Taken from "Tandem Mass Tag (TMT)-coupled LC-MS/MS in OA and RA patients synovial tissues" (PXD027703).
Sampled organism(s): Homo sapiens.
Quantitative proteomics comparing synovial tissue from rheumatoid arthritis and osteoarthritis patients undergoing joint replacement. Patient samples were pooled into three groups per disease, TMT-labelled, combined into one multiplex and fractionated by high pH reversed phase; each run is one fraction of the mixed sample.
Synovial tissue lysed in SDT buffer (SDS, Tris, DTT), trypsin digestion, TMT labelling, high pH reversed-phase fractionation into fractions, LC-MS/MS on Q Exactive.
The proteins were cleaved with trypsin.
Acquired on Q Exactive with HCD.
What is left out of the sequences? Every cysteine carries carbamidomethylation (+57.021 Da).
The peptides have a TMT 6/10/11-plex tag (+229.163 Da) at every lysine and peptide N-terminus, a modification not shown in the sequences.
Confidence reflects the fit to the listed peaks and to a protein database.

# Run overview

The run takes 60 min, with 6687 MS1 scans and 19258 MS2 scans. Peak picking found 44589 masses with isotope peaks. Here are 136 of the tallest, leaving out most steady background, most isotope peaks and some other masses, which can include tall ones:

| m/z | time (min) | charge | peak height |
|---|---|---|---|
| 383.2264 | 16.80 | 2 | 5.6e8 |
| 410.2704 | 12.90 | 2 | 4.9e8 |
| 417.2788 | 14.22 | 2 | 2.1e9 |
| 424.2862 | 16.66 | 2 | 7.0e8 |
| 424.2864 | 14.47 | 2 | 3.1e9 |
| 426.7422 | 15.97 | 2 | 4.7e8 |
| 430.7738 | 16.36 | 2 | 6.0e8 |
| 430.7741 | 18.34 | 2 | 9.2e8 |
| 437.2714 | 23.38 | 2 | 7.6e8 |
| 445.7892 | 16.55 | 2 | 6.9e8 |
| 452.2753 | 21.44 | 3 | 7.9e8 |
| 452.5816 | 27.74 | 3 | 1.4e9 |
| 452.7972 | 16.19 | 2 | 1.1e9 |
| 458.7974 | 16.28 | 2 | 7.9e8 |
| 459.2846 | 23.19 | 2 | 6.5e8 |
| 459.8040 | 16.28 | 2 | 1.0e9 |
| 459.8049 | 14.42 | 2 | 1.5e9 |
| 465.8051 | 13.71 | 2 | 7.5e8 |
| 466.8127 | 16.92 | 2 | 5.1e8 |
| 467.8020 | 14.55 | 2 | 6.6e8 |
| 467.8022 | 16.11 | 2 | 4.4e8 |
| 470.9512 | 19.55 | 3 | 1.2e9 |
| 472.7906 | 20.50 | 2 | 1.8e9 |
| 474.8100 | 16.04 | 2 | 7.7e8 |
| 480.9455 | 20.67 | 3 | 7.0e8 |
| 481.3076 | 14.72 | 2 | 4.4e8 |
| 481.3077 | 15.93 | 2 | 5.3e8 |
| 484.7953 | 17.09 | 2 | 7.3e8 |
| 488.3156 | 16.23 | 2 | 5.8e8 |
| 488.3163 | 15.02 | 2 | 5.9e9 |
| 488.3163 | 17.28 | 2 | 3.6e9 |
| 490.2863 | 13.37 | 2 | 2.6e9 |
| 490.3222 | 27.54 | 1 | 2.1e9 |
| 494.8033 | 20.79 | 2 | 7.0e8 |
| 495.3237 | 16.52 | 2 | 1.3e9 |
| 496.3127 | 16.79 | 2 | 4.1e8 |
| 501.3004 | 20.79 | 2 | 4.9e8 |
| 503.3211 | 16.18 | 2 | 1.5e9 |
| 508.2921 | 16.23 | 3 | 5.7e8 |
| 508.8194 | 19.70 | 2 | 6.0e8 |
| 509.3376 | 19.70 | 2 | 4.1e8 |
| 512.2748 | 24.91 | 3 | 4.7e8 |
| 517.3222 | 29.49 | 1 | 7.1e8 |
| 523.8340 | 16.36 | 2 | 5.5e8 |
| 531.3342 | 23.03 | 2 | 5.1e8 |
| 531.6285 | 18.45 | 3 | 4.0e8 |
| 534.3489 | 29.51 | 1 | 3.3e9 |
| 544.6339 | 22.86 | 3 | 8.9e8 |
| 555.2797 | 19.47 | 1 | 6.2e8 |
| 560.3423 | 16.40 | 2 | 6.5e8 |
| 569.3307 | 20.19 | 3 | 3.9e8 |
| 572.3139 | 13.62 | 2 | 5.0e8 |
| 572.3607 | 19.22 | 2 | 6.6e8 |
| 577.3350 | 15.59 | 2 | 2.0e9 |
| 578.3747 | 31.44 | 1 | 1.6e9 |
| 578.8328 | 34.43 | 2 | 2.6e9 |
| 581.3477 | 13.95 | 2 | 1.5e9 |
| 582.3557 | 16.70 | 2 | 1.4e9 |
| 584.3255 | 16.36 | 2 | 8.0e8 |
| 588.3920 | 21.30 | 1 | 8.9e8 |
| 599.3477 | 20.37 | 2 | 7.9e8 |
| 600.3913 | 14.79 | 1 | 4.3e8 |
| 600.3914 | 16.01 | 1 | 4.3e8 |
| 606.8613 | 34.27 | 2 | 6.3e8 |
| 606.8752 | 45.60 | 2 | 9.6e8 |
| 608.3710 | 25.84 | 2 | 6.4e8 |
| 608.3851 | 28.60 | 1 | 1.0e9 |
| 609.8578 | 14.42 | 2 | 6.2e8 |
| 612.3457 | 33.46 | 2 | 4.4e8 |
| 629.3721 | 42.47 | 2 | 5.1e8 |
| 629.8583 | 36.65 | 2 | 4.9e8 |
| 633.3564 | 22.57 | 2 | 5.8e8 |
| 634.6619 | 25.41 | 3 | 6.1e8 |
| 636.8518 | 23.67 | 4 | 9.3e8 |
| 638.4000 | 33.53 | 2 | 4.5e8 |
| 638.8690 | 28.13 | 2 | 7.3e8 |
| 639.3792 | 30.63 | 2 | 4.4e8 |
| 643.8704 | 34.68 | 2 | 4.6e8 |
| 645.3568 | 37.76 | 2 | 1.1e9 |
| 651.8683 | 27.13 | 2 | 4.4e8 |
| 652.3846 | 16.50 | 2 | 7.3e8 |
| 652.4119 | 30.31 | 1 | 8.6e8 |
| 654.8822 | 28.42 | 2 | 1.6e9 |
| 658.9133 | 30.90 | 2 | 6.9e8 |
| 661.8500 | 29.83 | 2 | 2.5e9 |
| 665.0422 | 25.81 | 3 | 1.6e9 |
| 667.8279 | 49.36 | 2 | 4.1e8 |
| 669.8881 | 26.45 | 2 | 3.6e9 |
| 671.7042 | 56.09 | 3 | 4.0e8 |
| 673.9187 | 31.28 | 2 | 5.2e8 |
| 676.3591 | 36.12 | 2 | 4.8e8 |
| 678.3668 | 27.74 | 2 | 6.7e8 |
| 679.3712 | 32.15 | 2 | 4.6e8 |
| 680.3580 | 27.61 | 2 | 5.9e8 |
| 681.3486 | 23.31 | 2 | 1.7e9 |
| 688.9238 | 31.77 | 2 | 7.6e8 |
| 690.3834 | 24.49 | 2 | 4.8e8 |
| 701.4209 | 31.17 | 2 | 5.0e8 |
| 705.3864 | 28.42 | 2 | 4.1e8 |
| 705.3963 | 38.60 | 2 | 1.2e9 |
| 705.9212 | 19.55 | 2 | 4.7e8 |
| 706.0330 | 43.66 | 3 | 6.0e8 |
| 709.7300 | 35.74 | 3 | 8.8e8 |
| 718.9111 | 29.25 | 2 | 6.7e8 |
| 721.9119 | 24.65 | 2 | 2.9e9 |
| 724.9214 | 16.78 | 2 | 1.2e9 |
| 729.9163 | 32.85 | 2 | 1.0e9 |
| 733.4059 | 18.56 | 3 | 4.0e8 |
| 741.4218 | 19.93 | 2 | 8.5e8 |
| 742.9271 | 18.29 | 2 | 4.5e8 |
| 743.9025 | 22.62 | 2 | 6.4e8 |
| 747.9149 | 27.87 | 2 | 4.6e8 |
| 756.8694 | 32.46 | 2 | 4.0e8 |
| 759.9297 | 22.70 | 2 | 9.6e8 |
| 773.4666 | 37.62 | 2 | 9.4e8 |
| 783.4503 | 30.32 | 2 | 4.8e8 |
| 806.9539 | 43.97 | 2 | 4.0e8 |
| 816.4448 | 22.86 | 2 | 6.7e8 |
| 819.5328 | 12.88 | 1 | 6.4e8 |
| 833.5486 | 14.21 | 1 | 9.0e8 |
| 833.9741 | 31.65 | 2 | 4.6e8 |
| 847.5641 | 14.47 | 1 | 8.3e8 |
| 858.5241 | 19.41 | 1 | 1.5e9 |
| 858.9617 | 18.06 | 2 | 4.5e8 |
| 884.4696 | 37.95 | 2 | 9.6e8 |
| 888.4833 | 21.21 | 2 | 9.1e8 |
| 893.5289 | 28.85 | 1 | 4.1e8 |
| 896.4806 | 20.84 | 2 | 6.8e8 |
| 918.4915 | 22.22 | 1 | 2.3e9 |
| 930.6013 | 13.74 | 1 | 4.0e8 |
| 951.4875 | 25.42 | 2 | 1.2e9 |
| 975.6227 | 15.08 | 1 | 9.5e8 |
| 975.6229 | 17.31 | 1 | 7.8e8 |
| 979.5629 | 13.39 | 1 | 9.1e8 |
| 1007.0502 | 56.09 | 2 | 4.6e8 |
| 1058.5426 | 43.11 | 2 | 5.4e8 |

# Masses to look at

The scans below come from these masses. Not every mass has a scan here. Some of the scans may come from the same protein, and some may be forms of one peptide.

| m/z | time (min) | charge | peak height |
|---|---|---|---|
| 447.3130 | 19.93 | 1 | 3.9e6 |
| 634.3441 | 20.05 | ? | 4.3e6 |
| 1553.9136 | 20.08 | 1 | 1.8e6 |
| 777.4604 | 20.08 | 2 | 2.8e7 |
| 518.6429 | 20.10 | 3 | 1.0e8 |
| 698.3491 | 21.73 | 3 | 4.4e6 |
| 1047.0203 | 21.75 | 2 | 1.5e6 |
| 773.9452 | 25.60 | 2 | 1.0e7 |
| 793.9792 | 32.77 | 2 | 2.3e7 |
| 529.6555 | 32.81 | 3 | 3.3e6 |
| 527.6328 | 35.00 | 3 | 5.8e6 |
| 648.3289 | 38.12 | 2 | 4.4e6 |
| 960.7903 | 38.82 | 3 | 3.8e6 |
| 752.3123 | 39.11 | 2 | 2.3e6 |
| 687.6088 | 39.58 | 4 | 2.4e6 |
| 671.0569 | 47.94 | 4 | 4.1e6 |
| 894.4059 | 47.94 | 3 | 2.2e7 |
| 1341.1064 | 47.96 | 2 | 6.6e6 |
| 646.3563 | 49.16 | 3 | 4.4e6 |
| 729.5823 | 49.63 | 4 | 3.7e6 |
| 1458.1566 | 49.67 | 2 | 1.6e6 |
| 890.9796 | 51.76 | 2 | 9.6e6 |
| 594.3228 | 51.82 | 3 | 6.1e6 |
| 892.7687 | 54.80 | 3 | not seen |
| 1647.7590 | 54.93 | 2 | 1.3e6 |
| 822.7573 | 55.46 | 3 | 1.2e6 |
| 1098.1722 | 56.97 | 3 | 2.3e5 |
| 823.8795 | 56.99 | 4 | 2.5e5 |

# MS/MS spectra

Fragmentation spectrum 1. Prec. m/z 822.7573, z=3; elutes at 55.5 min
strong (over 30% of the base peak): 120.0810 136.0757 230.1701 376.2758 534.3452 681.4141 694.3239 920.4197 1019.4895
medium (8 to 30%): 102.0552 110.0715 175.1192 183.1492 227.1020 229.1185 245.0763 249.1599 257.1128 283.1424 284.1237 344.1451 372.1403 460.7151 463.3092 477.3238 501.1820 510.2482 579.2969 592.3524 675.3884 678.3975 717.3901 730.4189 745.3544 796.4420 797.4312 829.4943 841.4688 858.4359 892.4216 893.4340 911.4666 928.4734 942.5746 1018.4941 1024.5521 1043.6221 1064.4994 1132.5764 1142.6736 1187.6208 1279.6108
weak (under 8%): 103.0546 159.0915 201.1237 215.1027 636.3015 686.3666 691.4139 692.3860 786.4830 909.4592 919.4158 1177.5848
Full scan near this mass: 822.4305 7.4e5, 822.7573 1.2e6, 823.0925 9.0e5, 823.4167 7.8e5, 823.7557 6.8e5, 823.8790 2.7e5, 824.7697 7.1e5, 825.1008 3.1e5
What it could be:
  YADDPEVLFYLDDFGTK (prob. 0.99)
Peak identities:
immonium E 102.0552
immonium F 120.0810
immonium Y 136.0757
int(EV-CO) 201.1237
int(PE) 227.1020
int(EV) 229.1185
whole tag 230.1701
int(LDD) 344.1451
y1 376.2758
y2 477.3238
y3 534.3452
b3 579.2969
y4 681.4141
b4 694.3239
y5 796.4420
a6 892.4216
y6 911.4666
b6 920.4197
b7 1019.4895
y7 1024.5521
b8 1132.5764
y8 1187.6208

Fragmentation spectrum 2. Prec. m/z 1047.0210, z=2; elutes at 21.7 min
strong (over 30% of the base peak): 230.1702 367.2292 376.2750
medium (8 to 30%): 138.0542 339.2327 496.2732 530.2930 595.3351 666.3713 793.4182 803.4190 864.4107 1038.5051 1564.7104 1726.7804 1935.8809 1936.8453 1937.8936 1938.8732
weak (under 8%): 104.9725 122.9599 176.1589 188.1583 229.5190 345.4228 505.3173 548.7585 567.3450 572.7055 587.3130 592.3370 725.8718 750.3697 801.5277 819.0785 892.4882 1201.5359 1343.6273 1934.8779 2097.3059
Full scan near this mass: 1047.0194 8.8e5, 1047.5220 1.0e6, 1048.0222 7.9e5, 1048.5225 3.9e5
What it could be:
  HYGYNSYSVSNSEK (prob. 0.99)
Peak identities:
whole tag 230.1702
a1 339.2327
b1 367.2292
y1 376.2750
y2 505.3173
b2 530.2930
b7-H2O^2+ 548.7585
b3 587.3130
y3 592.3370
b4 750.3697
y5 793.4182
b5 864.4107
y6 892.4882
precursor-NH3^2+ 1038.5051
b8 1201.5359
y13 1726.7804

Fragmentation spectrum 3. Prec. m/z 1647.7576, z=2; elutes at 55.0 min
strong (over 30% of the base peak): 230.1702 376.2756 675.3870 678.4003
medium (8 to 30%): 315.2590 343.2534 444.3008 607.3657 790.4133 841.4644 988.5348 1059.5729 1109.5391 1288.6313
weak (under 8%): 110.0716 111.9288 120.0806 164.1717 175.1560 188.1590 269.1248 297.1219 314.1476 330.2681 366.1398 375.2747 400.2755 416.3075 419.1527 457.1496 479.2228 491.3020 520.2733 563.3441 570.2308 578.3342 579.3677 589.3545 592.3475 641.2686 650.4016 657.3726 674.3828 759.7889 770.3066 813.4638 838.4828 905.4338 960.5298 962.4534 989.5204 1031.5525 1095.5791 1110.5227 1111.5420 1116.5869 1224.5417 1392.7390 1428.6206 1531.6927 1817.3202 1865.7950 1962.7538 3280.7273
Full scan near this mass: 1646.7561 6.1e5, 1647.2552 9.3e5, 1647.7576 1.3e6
What it could be:
  LTYAYFAGGDAGDAFDGFDFGDDPSDK selected as M+2 (prob. 0.99)
Peak identities:
immonium F 120.0806
whole tag 230.1702
a1 315.2590
b1 343.2534
y1 376.2756
a2 416.3075
b2 444.3008
y2 491.3020
y3 578.3342
a3 579.3677
b3-H2O 589.3545
b3 607.3657
a4 650.4016
y4-H2O 657.3726
y4 675.3870
b4 678.4003
y5 790.4133
a5 813.4638
b5 841.4644
y6 905.4338
y7 962.4534
b6 988.5348
b7 1059.5729
y8 1109.5391
b8 1116.5869
y9 1224.5417
b10 1288.6313

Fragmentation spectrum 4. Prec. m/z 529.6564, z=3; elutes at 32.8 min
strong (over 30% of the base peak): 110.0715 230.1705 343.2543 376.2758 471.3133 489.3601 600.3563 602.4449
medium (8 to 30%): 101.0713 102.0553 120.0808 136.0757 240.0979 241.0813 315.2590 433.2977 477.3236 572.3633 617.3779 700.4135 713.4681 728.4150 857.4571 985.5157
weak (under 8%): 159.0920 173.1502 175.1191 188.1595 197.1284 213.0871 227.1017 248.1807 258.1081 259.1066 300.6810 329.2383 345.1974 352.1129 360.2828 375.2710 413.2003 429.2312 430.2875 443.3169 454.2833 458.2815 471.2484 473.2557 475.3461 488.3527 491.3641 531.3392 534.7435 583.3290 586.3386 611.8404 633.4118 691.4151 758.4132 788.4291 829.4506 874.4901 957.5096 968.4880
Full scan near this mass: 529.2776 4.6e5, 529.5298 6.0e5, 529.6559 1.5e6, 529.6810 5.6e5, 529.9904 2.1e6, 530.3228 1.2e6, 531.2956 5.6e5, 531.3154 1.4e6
What it could be:
  LQEQEQLLK (prob. 0.99)
Peak identities:
immonium Q 101.0713
immonium E 102.0553
whole tag 230.1705
int(QE-H2O) 240.0979
int(QE) 258.1081
a1 315.2590
b1 343.2543
y1 376.2758
a2 443.3169
b2-NH3 454.2833
b2 471.3133
y2 489.3601
a3 572.3633
b3-NH3 583.3290
b3 600.3563
y3 602.4449
b4 728.4150
b5 857.4571
b6-NH3 968.4880
b6 985.5157

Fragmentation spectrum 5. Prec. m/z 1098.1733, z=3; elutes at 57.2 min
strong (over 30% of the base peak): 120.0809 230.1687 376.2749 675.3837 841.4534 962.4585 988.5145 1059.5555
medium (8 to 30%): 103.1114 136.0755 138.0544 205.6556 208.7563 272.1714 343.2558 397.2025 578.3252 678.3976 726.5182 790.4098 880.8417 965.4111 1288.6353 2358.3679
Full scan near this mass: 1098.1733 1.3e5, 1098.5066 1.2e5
What it could be:
  LTYAYFAGGDAGDAFDGFDFGDDPSDK (prob. 0.90)
Peak identities:
immonium F 120.0809
immonium Y 136.0755
whole tag 230.1687
b1 343.2558
y1 376.2749
y3 578.3252
y4 675.3837
b4 678.3976
y5 790.4098
b5 841.4534
y7 962.4585
b6 988.5145
b7 1059.5555
b10 1288.6353

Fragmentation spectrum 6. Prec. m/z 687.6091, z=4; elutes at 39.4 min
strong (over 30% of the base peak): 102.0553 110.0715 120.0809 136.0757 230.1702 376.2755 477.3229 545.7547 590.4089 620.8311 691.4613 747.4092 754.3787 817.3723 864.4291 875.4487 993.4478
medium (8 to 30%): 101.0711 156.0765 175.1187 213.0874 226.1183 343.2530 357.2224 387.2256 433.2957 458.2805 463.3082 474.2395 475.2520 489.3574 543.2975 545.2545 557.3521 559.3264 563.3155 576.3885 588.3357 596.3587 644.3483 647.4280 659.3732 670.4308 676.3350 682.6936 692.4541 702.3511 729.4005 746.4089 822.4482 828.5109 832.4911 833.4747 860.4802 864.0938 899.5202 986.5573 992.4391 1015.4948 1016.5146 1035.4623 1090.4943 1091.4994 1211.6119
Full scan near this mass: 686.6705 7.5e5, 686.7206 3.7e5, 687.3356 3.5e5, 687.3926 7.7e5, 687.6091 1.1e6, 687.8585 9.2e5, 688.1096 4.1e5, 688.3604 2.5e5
What it could be:
  EDLDDAFKDDRFPEYGK (prob. 0.99)
Peak identities:
immonium E 102.0553
immonium F 120.0809
immonium Y 136.0757
whole tag 230.1702
y1 376.2755
y2 433.2957
b2 474.2395
a3 559.3264
y7^2+ 563.3155
y3 596.3587
y8^2+ 620.8311
y12^3+ 644.3483
y13^3+ 682.6936
b4 702.3511
b9^2+ 754.3787
b5 817.3723
y5 822.4482

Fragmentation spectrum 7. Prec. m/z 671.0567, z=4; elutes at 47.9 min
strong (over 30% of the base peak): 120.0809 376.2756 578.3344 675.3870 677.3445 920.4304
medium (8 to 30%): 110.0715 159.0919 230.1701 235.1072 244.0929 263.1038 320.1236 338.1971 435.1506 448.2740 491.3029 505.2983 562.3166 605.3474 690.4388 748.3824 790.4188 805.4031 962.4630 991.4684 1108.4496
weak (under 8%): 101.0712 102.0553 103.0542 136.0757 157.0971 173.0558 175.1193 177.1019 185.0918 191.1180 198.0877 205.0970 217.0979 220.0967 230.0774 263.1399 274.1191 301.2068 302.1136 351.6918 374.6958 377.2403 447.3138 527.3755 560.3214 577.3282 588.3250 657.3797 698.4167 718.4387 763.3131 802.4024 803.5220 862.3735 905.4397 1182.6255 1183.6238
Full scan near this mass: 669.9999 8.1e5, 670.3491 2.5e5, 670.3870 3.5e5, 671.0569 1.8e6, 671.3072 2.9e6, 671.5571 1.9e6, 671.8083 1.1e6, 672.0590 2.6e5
Against scan 5, this peptide measures about 611.30 Da lighter. Recurring here: scan 5's y1, y3, y4, y5 and y7. Moved by the same mass: that scan's b10 to 677.3445 (b5 here).
What it could be:
  FAGGDAGDAFDGFDFGDDPSDK (prob. 0.99)
Peak identities:
immonium F 120.0809
int(PS-CO) 157.0971
int(GD) 173.0558
int(GF-CO) 177.1019
int(PS) 185.0918
int(GF) 205.0970
int(GGD) 230.0774
whole tag 230.1701
int(FD-CO) 235.1072
int(GDA) 244.0929
int(FD) 263.1038
int(FDG) 320.1236
y4^2+ 338.1971
y1 376.2756
b1 377.2403
int(DGFD) 435.1506
b2 448.2740
y2 491.3029
b3 505.2983
y3-H2O 560.3214
b4 562.3166
y3 578.3344
y4-H2O 657.3797
y4 675.3870
b5 677.3445
b6 748.3824
y5 790.4188
b7 805.4031
y6 905.4397
b8 920.4304
y7 962.4630
b9 991.4684

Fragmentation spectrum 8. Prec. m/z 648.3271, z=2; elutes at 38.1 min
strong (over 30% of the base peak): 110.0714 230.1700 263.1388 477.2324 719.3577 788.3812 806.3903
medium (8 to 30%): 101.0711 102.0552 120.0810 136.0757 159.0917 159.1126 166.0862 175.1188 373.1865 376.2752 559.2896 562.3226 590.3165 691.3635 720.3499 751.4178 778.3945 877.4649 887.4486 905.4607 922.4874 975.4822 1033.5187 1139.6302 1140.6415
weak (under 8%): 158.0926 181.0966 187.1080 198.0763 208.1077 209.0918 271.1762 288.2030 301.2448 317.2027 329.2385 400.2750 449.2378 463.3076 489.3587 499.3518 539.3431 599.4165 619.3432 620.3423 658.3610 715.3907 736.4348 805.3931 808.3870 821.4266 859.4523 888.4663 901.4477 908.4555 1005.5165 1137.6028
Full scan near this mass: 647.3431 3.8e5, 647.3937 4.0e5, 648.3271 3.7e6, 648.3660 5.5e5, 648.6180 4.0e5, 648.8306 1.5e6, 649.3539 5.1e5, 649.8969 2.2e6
What it could be:
  SCLESVQPF (prob. 0.99)
Peak identities:
immonium Q 101.0711
immonium E 102.0552
immonium F 120.0810
int(SV-CO) 159.1126
y1 166.0862
int(SV) 187.1080
whole tag 230.1700
y2 263.1388
b1 317.2027
y3-H2O 373.1865
a2 449.2378
b2 477.2324
y5-H2O 559.2896
a3 562.3226
b3 590.3165
a4 691.3635
b4 719.3577
a5 778.3945
b5-H2O 788.3812
b5 806.3903
a6 877.4649
b6-H2O 887.4486
b6 905.4607
a7 1005.5165
b7 1033.5187

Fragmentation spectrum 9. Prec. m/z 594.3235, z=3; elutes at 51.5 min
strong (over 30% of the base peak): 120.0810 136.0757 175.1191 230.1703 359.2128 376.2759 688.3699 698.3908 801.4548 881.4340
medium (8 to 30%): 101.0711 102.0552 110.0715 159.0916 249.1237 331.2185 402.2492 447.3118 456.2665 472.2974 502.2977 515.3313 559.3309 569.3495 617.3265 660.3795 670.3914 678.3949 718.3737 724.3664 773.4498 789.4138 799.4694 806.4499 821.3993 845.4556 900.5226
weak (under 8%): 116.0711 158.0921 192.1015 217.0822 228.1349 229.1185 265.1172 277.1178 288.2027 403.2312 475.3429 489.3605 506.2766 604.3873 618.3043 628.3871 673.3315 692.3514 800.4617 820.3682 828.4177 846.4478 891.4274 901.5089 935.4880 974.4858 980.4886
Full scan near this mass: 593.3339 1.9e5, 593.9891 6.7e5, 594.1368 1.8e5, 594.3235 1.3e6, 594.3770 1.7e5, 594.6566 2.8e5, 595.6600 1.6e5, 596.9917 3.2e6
What it could be:
  ELSELVYTDVLDR (prob. 0.99)
Peak identities:
immonium E 102.0552
immonium Y 136.0757
y1-NH3 158.0921
y1 175.1191
int(SE) 217.0822
int(LD) 229.1185
whole tag 230.1703
int(YT) 265.1172
a1 331.2185
b1 359.2128
y3 403.2312
b2 472.2974
y4 502.2977
b3 559.3309
y5 617.3265
a4 660.3795
b4 688.3699
y6 718.3737
b5 801.4548
y7 881.4340
b6 900.5226

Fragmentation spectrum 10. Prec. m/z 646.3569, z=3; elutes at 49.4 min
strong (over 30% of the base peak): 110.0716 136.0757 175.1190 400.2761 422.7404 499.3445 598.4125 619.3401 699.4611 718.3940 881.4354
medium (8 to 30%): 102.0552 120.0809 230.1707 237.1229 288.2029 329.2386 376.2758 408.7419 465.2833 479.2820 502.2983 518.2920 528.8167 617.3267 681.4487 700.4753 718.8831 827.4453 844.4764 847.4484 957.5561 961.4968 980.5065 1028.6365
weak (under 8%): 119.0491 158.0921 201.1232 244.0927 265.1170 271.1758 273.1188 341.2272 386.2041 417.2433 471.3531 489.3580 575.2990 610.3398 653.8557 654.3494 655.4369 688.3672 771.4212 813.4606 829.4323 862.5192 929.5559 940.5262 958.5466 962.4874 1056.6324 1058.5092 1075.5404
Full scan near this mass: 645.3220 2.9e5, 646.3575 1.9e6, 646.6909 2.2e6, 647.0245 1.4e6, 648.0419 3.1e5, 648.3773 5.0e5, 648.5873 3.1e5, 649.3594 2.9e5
Compared with scan 9, this peptide measures about 156.10 Da heavier. The peaks in common include that scan's y1, y4, y5 and y7. Moved by the same mass: that scan's b4 to 844.4764 (b5 here), b5 to 957.5561 (b6 here), b6 to 1056.6324 (b7 here).
What it could be:
  RELSELVYTDVLDR (prob. 0.95)
Peak identities:
immonium E 102.0552
immonium Y 136.0757
y1-NH3 158.0921
y1 175.1190
int(LS) 201.1232
whole tag 230.1707
int(YT-CO) 237.1229
int(YT) 265.1170
y2-NH3 273.1188
y3-NH3 386.2041
b5^2+ 422.7404
b6^2+ 479.2820
y4 502.2983
b7^2+ 528.8167
y5 617.3267
b5-NH3 827.4453
b5 844.4764
y7 881.4354
b6-NH3 940.5262
b6 957.5561
y8-H2O 962.4874
y8 980.5065
a7 1028.6365
b7 1056.6324
Further peaks fit a co-eluting peptide: VAVVTYNNEVTTEIR (3+), giving y2 288.2029, b2 400.2761, y3 417.2433, b3 499.3445, y4 518.2920, b4 598.4125, y5 619.3401, b5 699.4611, y7 847.4484, b6 862.5192, y8 961.4968, y9 1075.5404

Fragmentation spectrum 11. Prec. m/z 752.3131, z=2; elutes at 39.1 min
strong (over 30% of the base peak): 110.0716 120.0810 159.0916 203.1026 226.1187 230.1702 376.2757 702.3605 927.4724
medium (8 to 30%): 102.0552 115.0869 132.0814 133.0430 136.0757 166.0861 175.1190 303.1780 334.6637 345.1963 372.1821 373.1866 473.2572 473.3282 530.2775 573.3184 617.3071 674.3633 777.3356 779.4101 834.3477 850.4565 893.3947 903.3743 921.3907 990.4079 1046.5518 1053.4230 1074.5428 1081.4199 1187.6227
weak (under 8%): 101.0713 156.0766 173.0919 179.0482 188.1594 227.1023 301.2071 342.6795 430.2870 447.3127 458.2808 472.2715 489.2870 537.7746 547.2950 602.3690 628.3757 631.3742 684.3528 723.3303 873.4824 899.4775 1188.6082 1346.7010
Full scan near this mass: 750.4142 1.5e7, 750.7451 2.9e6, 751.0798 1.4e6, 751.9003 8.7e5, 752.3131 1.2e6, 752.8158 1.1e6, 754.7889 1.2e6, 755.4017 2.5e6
What it could be:
  DQGSCGSCWAF (prob. 0.95)
Peak identities:
immonium Q 101.0713
immonium F 120.0810
immonium C(cam) 133.0430
immonium W 159.0916
y1 166.0861
whole tag 230.1702
b1 345.1963
b2 473.2572
b3 530.2775
b4 617.3071
b5 777.3356
a7 893.3947
b7-H2O 903.3743
b7 921.3907
a8 1053.4230
b8 1081.4199

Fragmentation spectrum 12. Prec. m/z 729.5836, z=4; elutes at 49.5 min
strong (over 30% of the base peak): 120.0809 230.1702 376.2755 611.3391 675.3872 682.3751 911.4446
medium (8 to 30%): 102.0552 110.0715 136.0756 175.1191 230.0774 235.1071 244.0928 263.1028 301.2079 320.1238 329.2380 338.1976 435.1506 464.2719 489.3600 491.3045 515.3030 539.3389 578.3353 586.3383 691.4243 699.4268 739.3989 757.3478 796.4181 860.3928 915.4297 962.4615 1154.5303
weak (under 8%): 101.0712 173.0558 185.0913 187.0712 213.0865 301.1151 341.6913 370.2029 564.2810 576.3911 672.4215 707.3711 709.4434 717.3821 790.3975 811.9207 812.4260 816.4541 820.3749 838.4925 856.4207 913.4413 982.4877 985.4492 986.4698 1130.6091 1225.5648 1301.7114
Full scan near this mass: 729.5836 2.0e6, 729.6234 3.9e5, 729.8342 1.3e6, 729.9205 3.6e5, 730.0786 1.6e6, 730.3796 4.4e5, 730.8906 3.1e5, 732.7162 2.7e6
Relative to scan 7, the neutral mass is about 234.11 Da heavier. The peaks in common include scan 7's y1, y2, y3, y4, y4^2+ and y7. Moved by the same mass: scan 7's b1 to 611.3391 (b3 here), b2 to 682.3751 (b4 here), b3 to 739.3989 (b5 here), b4 to 796.4181 (b6 here), b5 to 911.4446 (b7 here).
What it could be:
  AYFAGGDAGDAFDGFDFGDDPSDK (prob. 0.99)
Peak identities:
immonium F 120.0809
immonium Y 136.0756
int(GD) 173.0558
int(PS) 185.0913
int(DA) 187.0712
int(DP) 213.0865
int(GGD) 230.0774
whole tag 230.1702
int(FD-CO) 235.1071
int(GDA) 244.0928
int(FD) 263.1028
int(AGGD) 301.1151
b1 301.2079
int(FDG) 320.1238
y4^2+ 338.1976
y1 376.2755
int(DGFD) 435.1506
b2 464.2719
y2 491.3045
y3 578.3353
b3 611.3391
y4 675.3872
b4 682.3751
b5 739.3989
b6 796.4181
b7 911.4446
y7 962.4615
b8 982.4877
b10 1154.5303
b11 1225.5648

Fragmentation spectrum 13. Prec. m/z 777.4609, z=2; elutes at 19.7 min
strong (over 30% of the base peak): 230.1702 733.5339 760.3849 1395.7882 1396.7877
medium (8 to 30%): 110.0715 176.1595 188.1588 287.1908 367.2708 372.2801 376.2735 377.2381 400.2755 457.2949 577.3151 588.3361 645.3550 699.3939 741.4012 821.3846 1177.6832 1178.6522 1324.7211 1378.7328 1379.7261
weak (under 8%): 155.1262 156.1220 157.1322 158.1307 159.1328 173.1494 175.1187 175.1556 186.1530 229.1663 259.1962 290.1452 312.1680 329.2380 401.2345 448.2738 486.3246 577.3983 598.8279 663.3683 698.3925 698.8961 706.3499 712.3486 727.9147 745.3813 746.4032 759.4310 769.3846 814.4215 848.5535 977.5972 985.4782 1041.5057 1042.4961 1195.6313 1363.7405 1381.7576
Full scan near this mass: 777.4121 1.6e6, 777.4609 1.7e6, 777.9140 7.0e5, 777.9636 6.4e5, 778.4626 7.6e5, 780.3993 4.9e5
What it could be:
  FAEEDKK (prob. 0.99)
Peak identities:
whole tag 230.1702
y1 376.2735
b1 377.2381
b2 448.2738
b3 577.3151
b4 706.3499
y2 733.5339
b5 821.3846
y3 848.5535
y4 977.5972
y6 1177.6832
b6 1178.6522

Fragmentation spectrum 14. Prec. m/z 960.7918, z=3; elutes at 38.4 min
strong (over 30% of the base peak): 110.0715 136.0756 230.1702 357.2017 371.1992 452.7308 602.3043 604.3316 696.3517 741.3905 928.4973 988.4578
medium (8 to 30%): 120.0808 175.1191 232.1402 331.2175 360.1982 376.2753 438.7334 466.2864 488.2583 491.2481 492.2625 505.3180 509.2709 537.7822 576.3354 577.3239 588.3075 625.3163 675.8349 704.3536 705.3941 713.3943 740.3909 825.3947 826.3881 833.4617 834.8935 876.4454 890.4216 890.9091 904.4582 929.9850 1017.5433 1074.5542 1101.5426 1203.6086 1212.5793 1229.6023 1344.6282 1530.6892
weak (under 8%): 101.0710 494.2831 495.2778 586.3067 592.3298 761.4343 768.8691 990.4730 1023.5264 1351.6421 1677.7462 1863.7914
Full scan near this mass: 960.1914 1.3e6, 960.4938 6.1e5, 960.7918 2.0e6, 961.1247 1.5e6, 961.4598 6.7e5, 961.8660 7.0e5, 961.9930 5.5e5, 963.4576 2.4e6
What it could be:
  TCLHYLGEFGEDQIYEAHQQGR (prob. 0.99)
Peak identities:
immonium Q 101.0710
immonium H 110.0715
immonium F 120.0808
immonium Y 136.0756
y1 175.1191
whole tag 230.1702
y2 232.1402
b1 331.2175
y3 360.1982
b4^2+ 371.1992
b5^2+ 452.7308
y4 488.2583
b2 491.2481
b6^2+ 509.2709
b7^2+ 537.7822
a3 576.3354
b8^2+ 602.3043
b3 604.3316
y5 625.3163
b9^2+ 675.8349
y6 696.3517
b10^2+ 704.3536
a4 713.3943
b4 741.3905
b11^2+ 768.8691
y7 825.3947
b12^2+ 826.3881
b13^2+ 890.4216
b5 904.4582
y8 988.4578
b6 1017.5433
b7 1074.5542
y9 1101.5426
b8 1203.6086
y10-NH3 1212.5793
y10 1229.6023
y11 1344.6282
y13 1530.6892
y14 1677.7462

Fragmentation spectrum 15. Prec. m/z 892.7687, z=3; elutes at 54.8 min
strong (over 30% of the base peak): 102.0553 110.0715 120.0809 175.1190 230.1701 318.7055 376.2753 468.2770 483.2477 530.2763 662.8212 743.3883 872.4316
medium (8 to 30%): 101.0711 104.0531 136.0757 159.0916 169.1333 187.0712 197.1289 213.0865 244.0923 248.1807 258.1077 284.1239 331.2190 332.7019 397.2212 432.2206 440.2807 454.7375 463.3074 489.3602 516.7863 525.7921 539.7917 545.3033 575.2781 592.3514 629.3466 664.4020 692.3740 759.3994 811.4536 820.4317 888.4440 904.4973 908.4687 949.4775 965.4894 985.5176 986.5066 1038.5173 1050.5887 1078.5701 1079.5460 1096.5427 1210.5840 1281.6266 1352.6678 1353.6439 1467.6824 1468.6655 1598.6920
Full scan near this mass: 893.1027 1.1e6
What it could be:
  THPVEDGIMDAANFEQFLQER (prob. 0.99)
Peak identities:
immonium Q 101.0711
immonium E 102.0553
immonium M 104.0531
immonium H 110.0715
immonium F 120.0809
int(PV-CO) 169.1333
y1 175.1190
int(DA) 187.0712
int(PV) 197.1289
whole tag 230.1701
int(EQ) 258.1077
b1 331.2190
b4^2+ 332.7019
b5^2+ 397.2212
y3 432.2206
a2 440.2807
b6^2+ 454.7375
b2 468.2770
b7^2+ 483.2477
b8^2+ 539.7917
y4 545.3033
b10^2+ 662.8212
b4 664.4020
y5 692.3740
y6 820.4317
b6 908.4687
y7 949.4775
b7 965.4894
b8 1078.5701
y8 1096.5427
y9 1210.5840
y10 1281.6266
y11 1352.6678
y12 1467.6824

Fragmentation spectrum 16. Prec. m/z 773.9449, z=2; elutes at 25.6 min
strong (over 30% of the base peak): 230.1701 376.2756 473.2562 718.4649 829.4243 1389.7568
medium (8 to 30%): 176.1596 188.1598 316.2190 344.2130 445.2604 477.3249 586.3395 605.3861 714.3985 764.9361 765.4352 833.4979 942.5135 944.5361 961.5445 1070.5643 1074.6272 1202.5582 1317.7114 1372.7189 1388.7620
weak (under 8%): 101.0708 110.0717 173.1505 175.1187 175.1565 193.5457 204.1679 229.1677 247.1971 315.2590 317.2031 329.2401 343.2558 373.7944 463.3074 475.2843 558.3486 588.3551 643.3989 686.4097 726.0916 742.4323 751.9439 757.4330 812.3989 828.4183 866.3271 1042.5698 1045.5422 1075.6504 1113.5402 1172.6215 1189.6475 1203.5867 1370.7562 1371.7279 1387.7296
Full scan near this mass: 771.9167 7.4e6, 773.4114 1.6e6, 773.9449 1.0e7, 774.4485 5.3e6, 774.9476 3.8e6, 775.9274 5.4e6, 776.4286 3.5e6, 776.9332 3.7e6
What it could be:
  NEIQDLQTK (prob. 0.99)
Peak identities:
immonium Q 101.0708
whole tag 230.1701
a1 316.2190
b1 344.2130
y1 376.2756
a2 445.2604
b2 473.2562
y2 477.3249
a3 558.3486
b3 586.3395
y3-NH3 588.3551
y3 605.3861
b4 714.3985
y4 718.4649
precursor-H2O^2+ 764.9361
precursor-NH3^2+ 765.4352
b5-NH3 812.3989
b5 829.4243
y5 833.4979
b6 942.5135
y6-NH3 944.5361
y6 961.5445
a7 1042.5698
b7 1070.5643
y7 1074.6272

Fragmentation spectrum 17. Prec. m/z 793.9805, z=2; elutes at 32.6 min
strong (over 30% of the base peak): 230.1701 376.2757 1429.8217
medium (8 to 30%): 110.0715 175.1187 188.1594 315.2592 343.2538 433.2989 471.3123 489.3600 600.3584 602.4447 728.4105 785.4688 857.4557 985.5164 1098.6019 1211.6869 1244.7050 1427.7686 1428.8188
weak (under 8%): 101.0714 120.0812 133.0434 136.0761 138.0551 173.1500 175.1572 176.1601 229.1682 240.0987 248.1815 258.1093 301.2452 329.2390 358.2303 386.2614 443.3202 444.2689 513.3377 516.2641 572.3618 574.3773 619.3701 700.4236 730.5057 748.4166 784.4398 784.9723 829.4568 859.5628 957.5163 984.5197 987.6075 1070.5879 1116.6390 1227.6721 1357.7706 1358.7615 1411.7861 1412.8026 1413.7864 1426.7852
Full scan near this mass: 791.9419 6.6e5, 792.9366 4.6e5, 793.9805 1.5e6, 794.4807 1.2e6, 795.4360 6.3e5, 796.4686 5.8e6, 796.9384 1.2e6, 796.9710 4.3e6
Same neutral mass as scan 4, in a different charge state and at about the same time. The peaks in common include that scan's b2, b3, b4, b5, b6, y1, y2 and y3.
What it could be:
  LQEQEQLLK (prob. 0.99)
Peak identities:
immonium Q 101.0714
whole tag 230.1701
int(QE-H2O) 240.0987
int(QE) 258.1093
a1 315.2592
b1 343.2538
y1 376.2757
a2 443.3202
b2 471.3123
y2 489.3600
a3 572.3618
b3 600.3584
y3 602.4447
a4 700.4236
b4 728.4105
y4 730.5057
precursor-H2O^2+ 784.9723
precursor-NH3^2+ 785.4688
a5 829.4568
b5 857.4557
a6 957.5163
b6 985.5164
y6 987.6075
b7 1098.6019
y7 1116.6390
b8 1211.6869
y8-NH3 1227.6721
y8 1244.7050

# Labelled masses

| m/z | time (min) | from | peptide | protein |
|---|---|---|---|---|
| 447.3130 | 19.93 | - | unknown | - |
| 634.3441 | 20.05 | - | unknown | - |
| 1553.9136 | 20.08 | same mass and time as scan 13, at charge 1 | FAEEDKK | HSPA5 |
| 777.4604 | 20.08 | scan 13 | FAEEDKK | HSPA5 |
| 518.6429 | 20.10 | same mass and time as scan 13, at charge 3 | FAEEDKK | HSPA5 |
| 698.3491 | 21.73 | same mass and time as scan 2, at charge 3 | HYGYNSYSVSNSEK | CTSB |
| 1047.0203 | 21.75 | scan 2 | HYGYNSYSVSNSEK | CTSB |
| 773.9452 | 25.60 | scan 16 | NEIQDLQTK | GBP1 |
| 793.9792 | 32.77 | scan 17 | LQEQEQLLK | GBP1 |
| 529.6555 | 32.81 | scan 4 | LQEQEQLLK | GBP1 |
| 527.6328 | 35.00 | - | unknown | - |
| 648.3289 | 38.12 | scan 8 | SCLESVQPF | NIBAN1 |
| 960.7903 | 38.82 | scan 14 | TCLHYLGEFGEDQIYEAHQQGR | MZB1 |
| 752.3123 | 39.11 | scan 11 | DQGSCGSCWAF | CTSB |
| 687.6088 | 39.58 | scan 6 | EDLDDAFKDDRFPEYGK | TNS1 |
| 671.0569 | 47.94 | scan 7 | FAGGDAGDAFDGFDFGDDPSDK | FGG |
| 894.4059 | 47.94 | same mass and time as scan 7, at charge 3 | FAGGDAGDAFDGFDFGDDPSDK | FGG |
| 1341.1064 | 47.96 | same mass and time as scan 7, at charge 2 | FAGGDAGDAFDGFDFGDDPSDK | FGG |
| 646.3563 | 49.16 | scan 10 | RELSELVYTDVLDR | MZB1 |
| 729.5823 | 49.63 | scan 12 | AYFAGGDAGDAFDGFDFGDDPSDK | FGG |
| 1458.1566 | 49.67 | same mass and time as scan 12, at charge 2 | AYFAGGDAGDAFDGFDFGDDPSDK | FGG |
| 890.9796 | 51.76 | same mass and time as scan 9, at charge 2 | ELSELVYTDVLDR | MZB1 |
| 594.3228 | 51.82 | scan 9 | ELSELVYTDVLDR | MZB1 |
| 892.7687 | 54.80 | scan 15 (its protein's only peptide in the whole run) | THPVEDGIMDAANFEQFLQER | RPL22 (rests on one peptide) |
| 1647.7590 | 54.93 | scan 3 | LTYAYFAGGDAGDAFDGFDFGDDPSDK selected as M+2 | FGG |
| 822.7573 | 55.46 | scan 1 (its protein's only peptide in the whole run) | YADDPEVLFYLDDFGTK | COL6A6 (rests on one peptide) |
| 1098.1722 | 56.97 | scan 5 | LTYAYFAGGDAGDAFDGFDFGDDPSDK | FGG |
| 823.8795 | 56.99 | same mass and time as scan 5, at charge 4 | LTYAYFAGGDAGDAFDGFDFGDDPSDK | FGG |

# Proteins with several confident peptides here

- Scans 2 and 11: 2 peptides of Cathepsin B (CTSB, P07858). These scans cover residues 101-111 and 224-237 of its 339 residues.
- Scans 3, 5, 7 and 12: 3 peptides of Fibrinogen gamma chain (FGG, P02679). These scans cover residues 302-328 of its 453 residues.
- Scans 4, 16 and 17: 2 peptides of Guanylate-binding protein 1 (GBP1, P32455). These scans cover residues 554-562 and 574-582 of its 592 residues.
- Scans 9, 10 and 14: 3 peptides of Marginal zone B- and B1-cell-specific protein (MZB1, Q8WU39). These scans cover residues 80-93 and 142-163 of its 189 residues.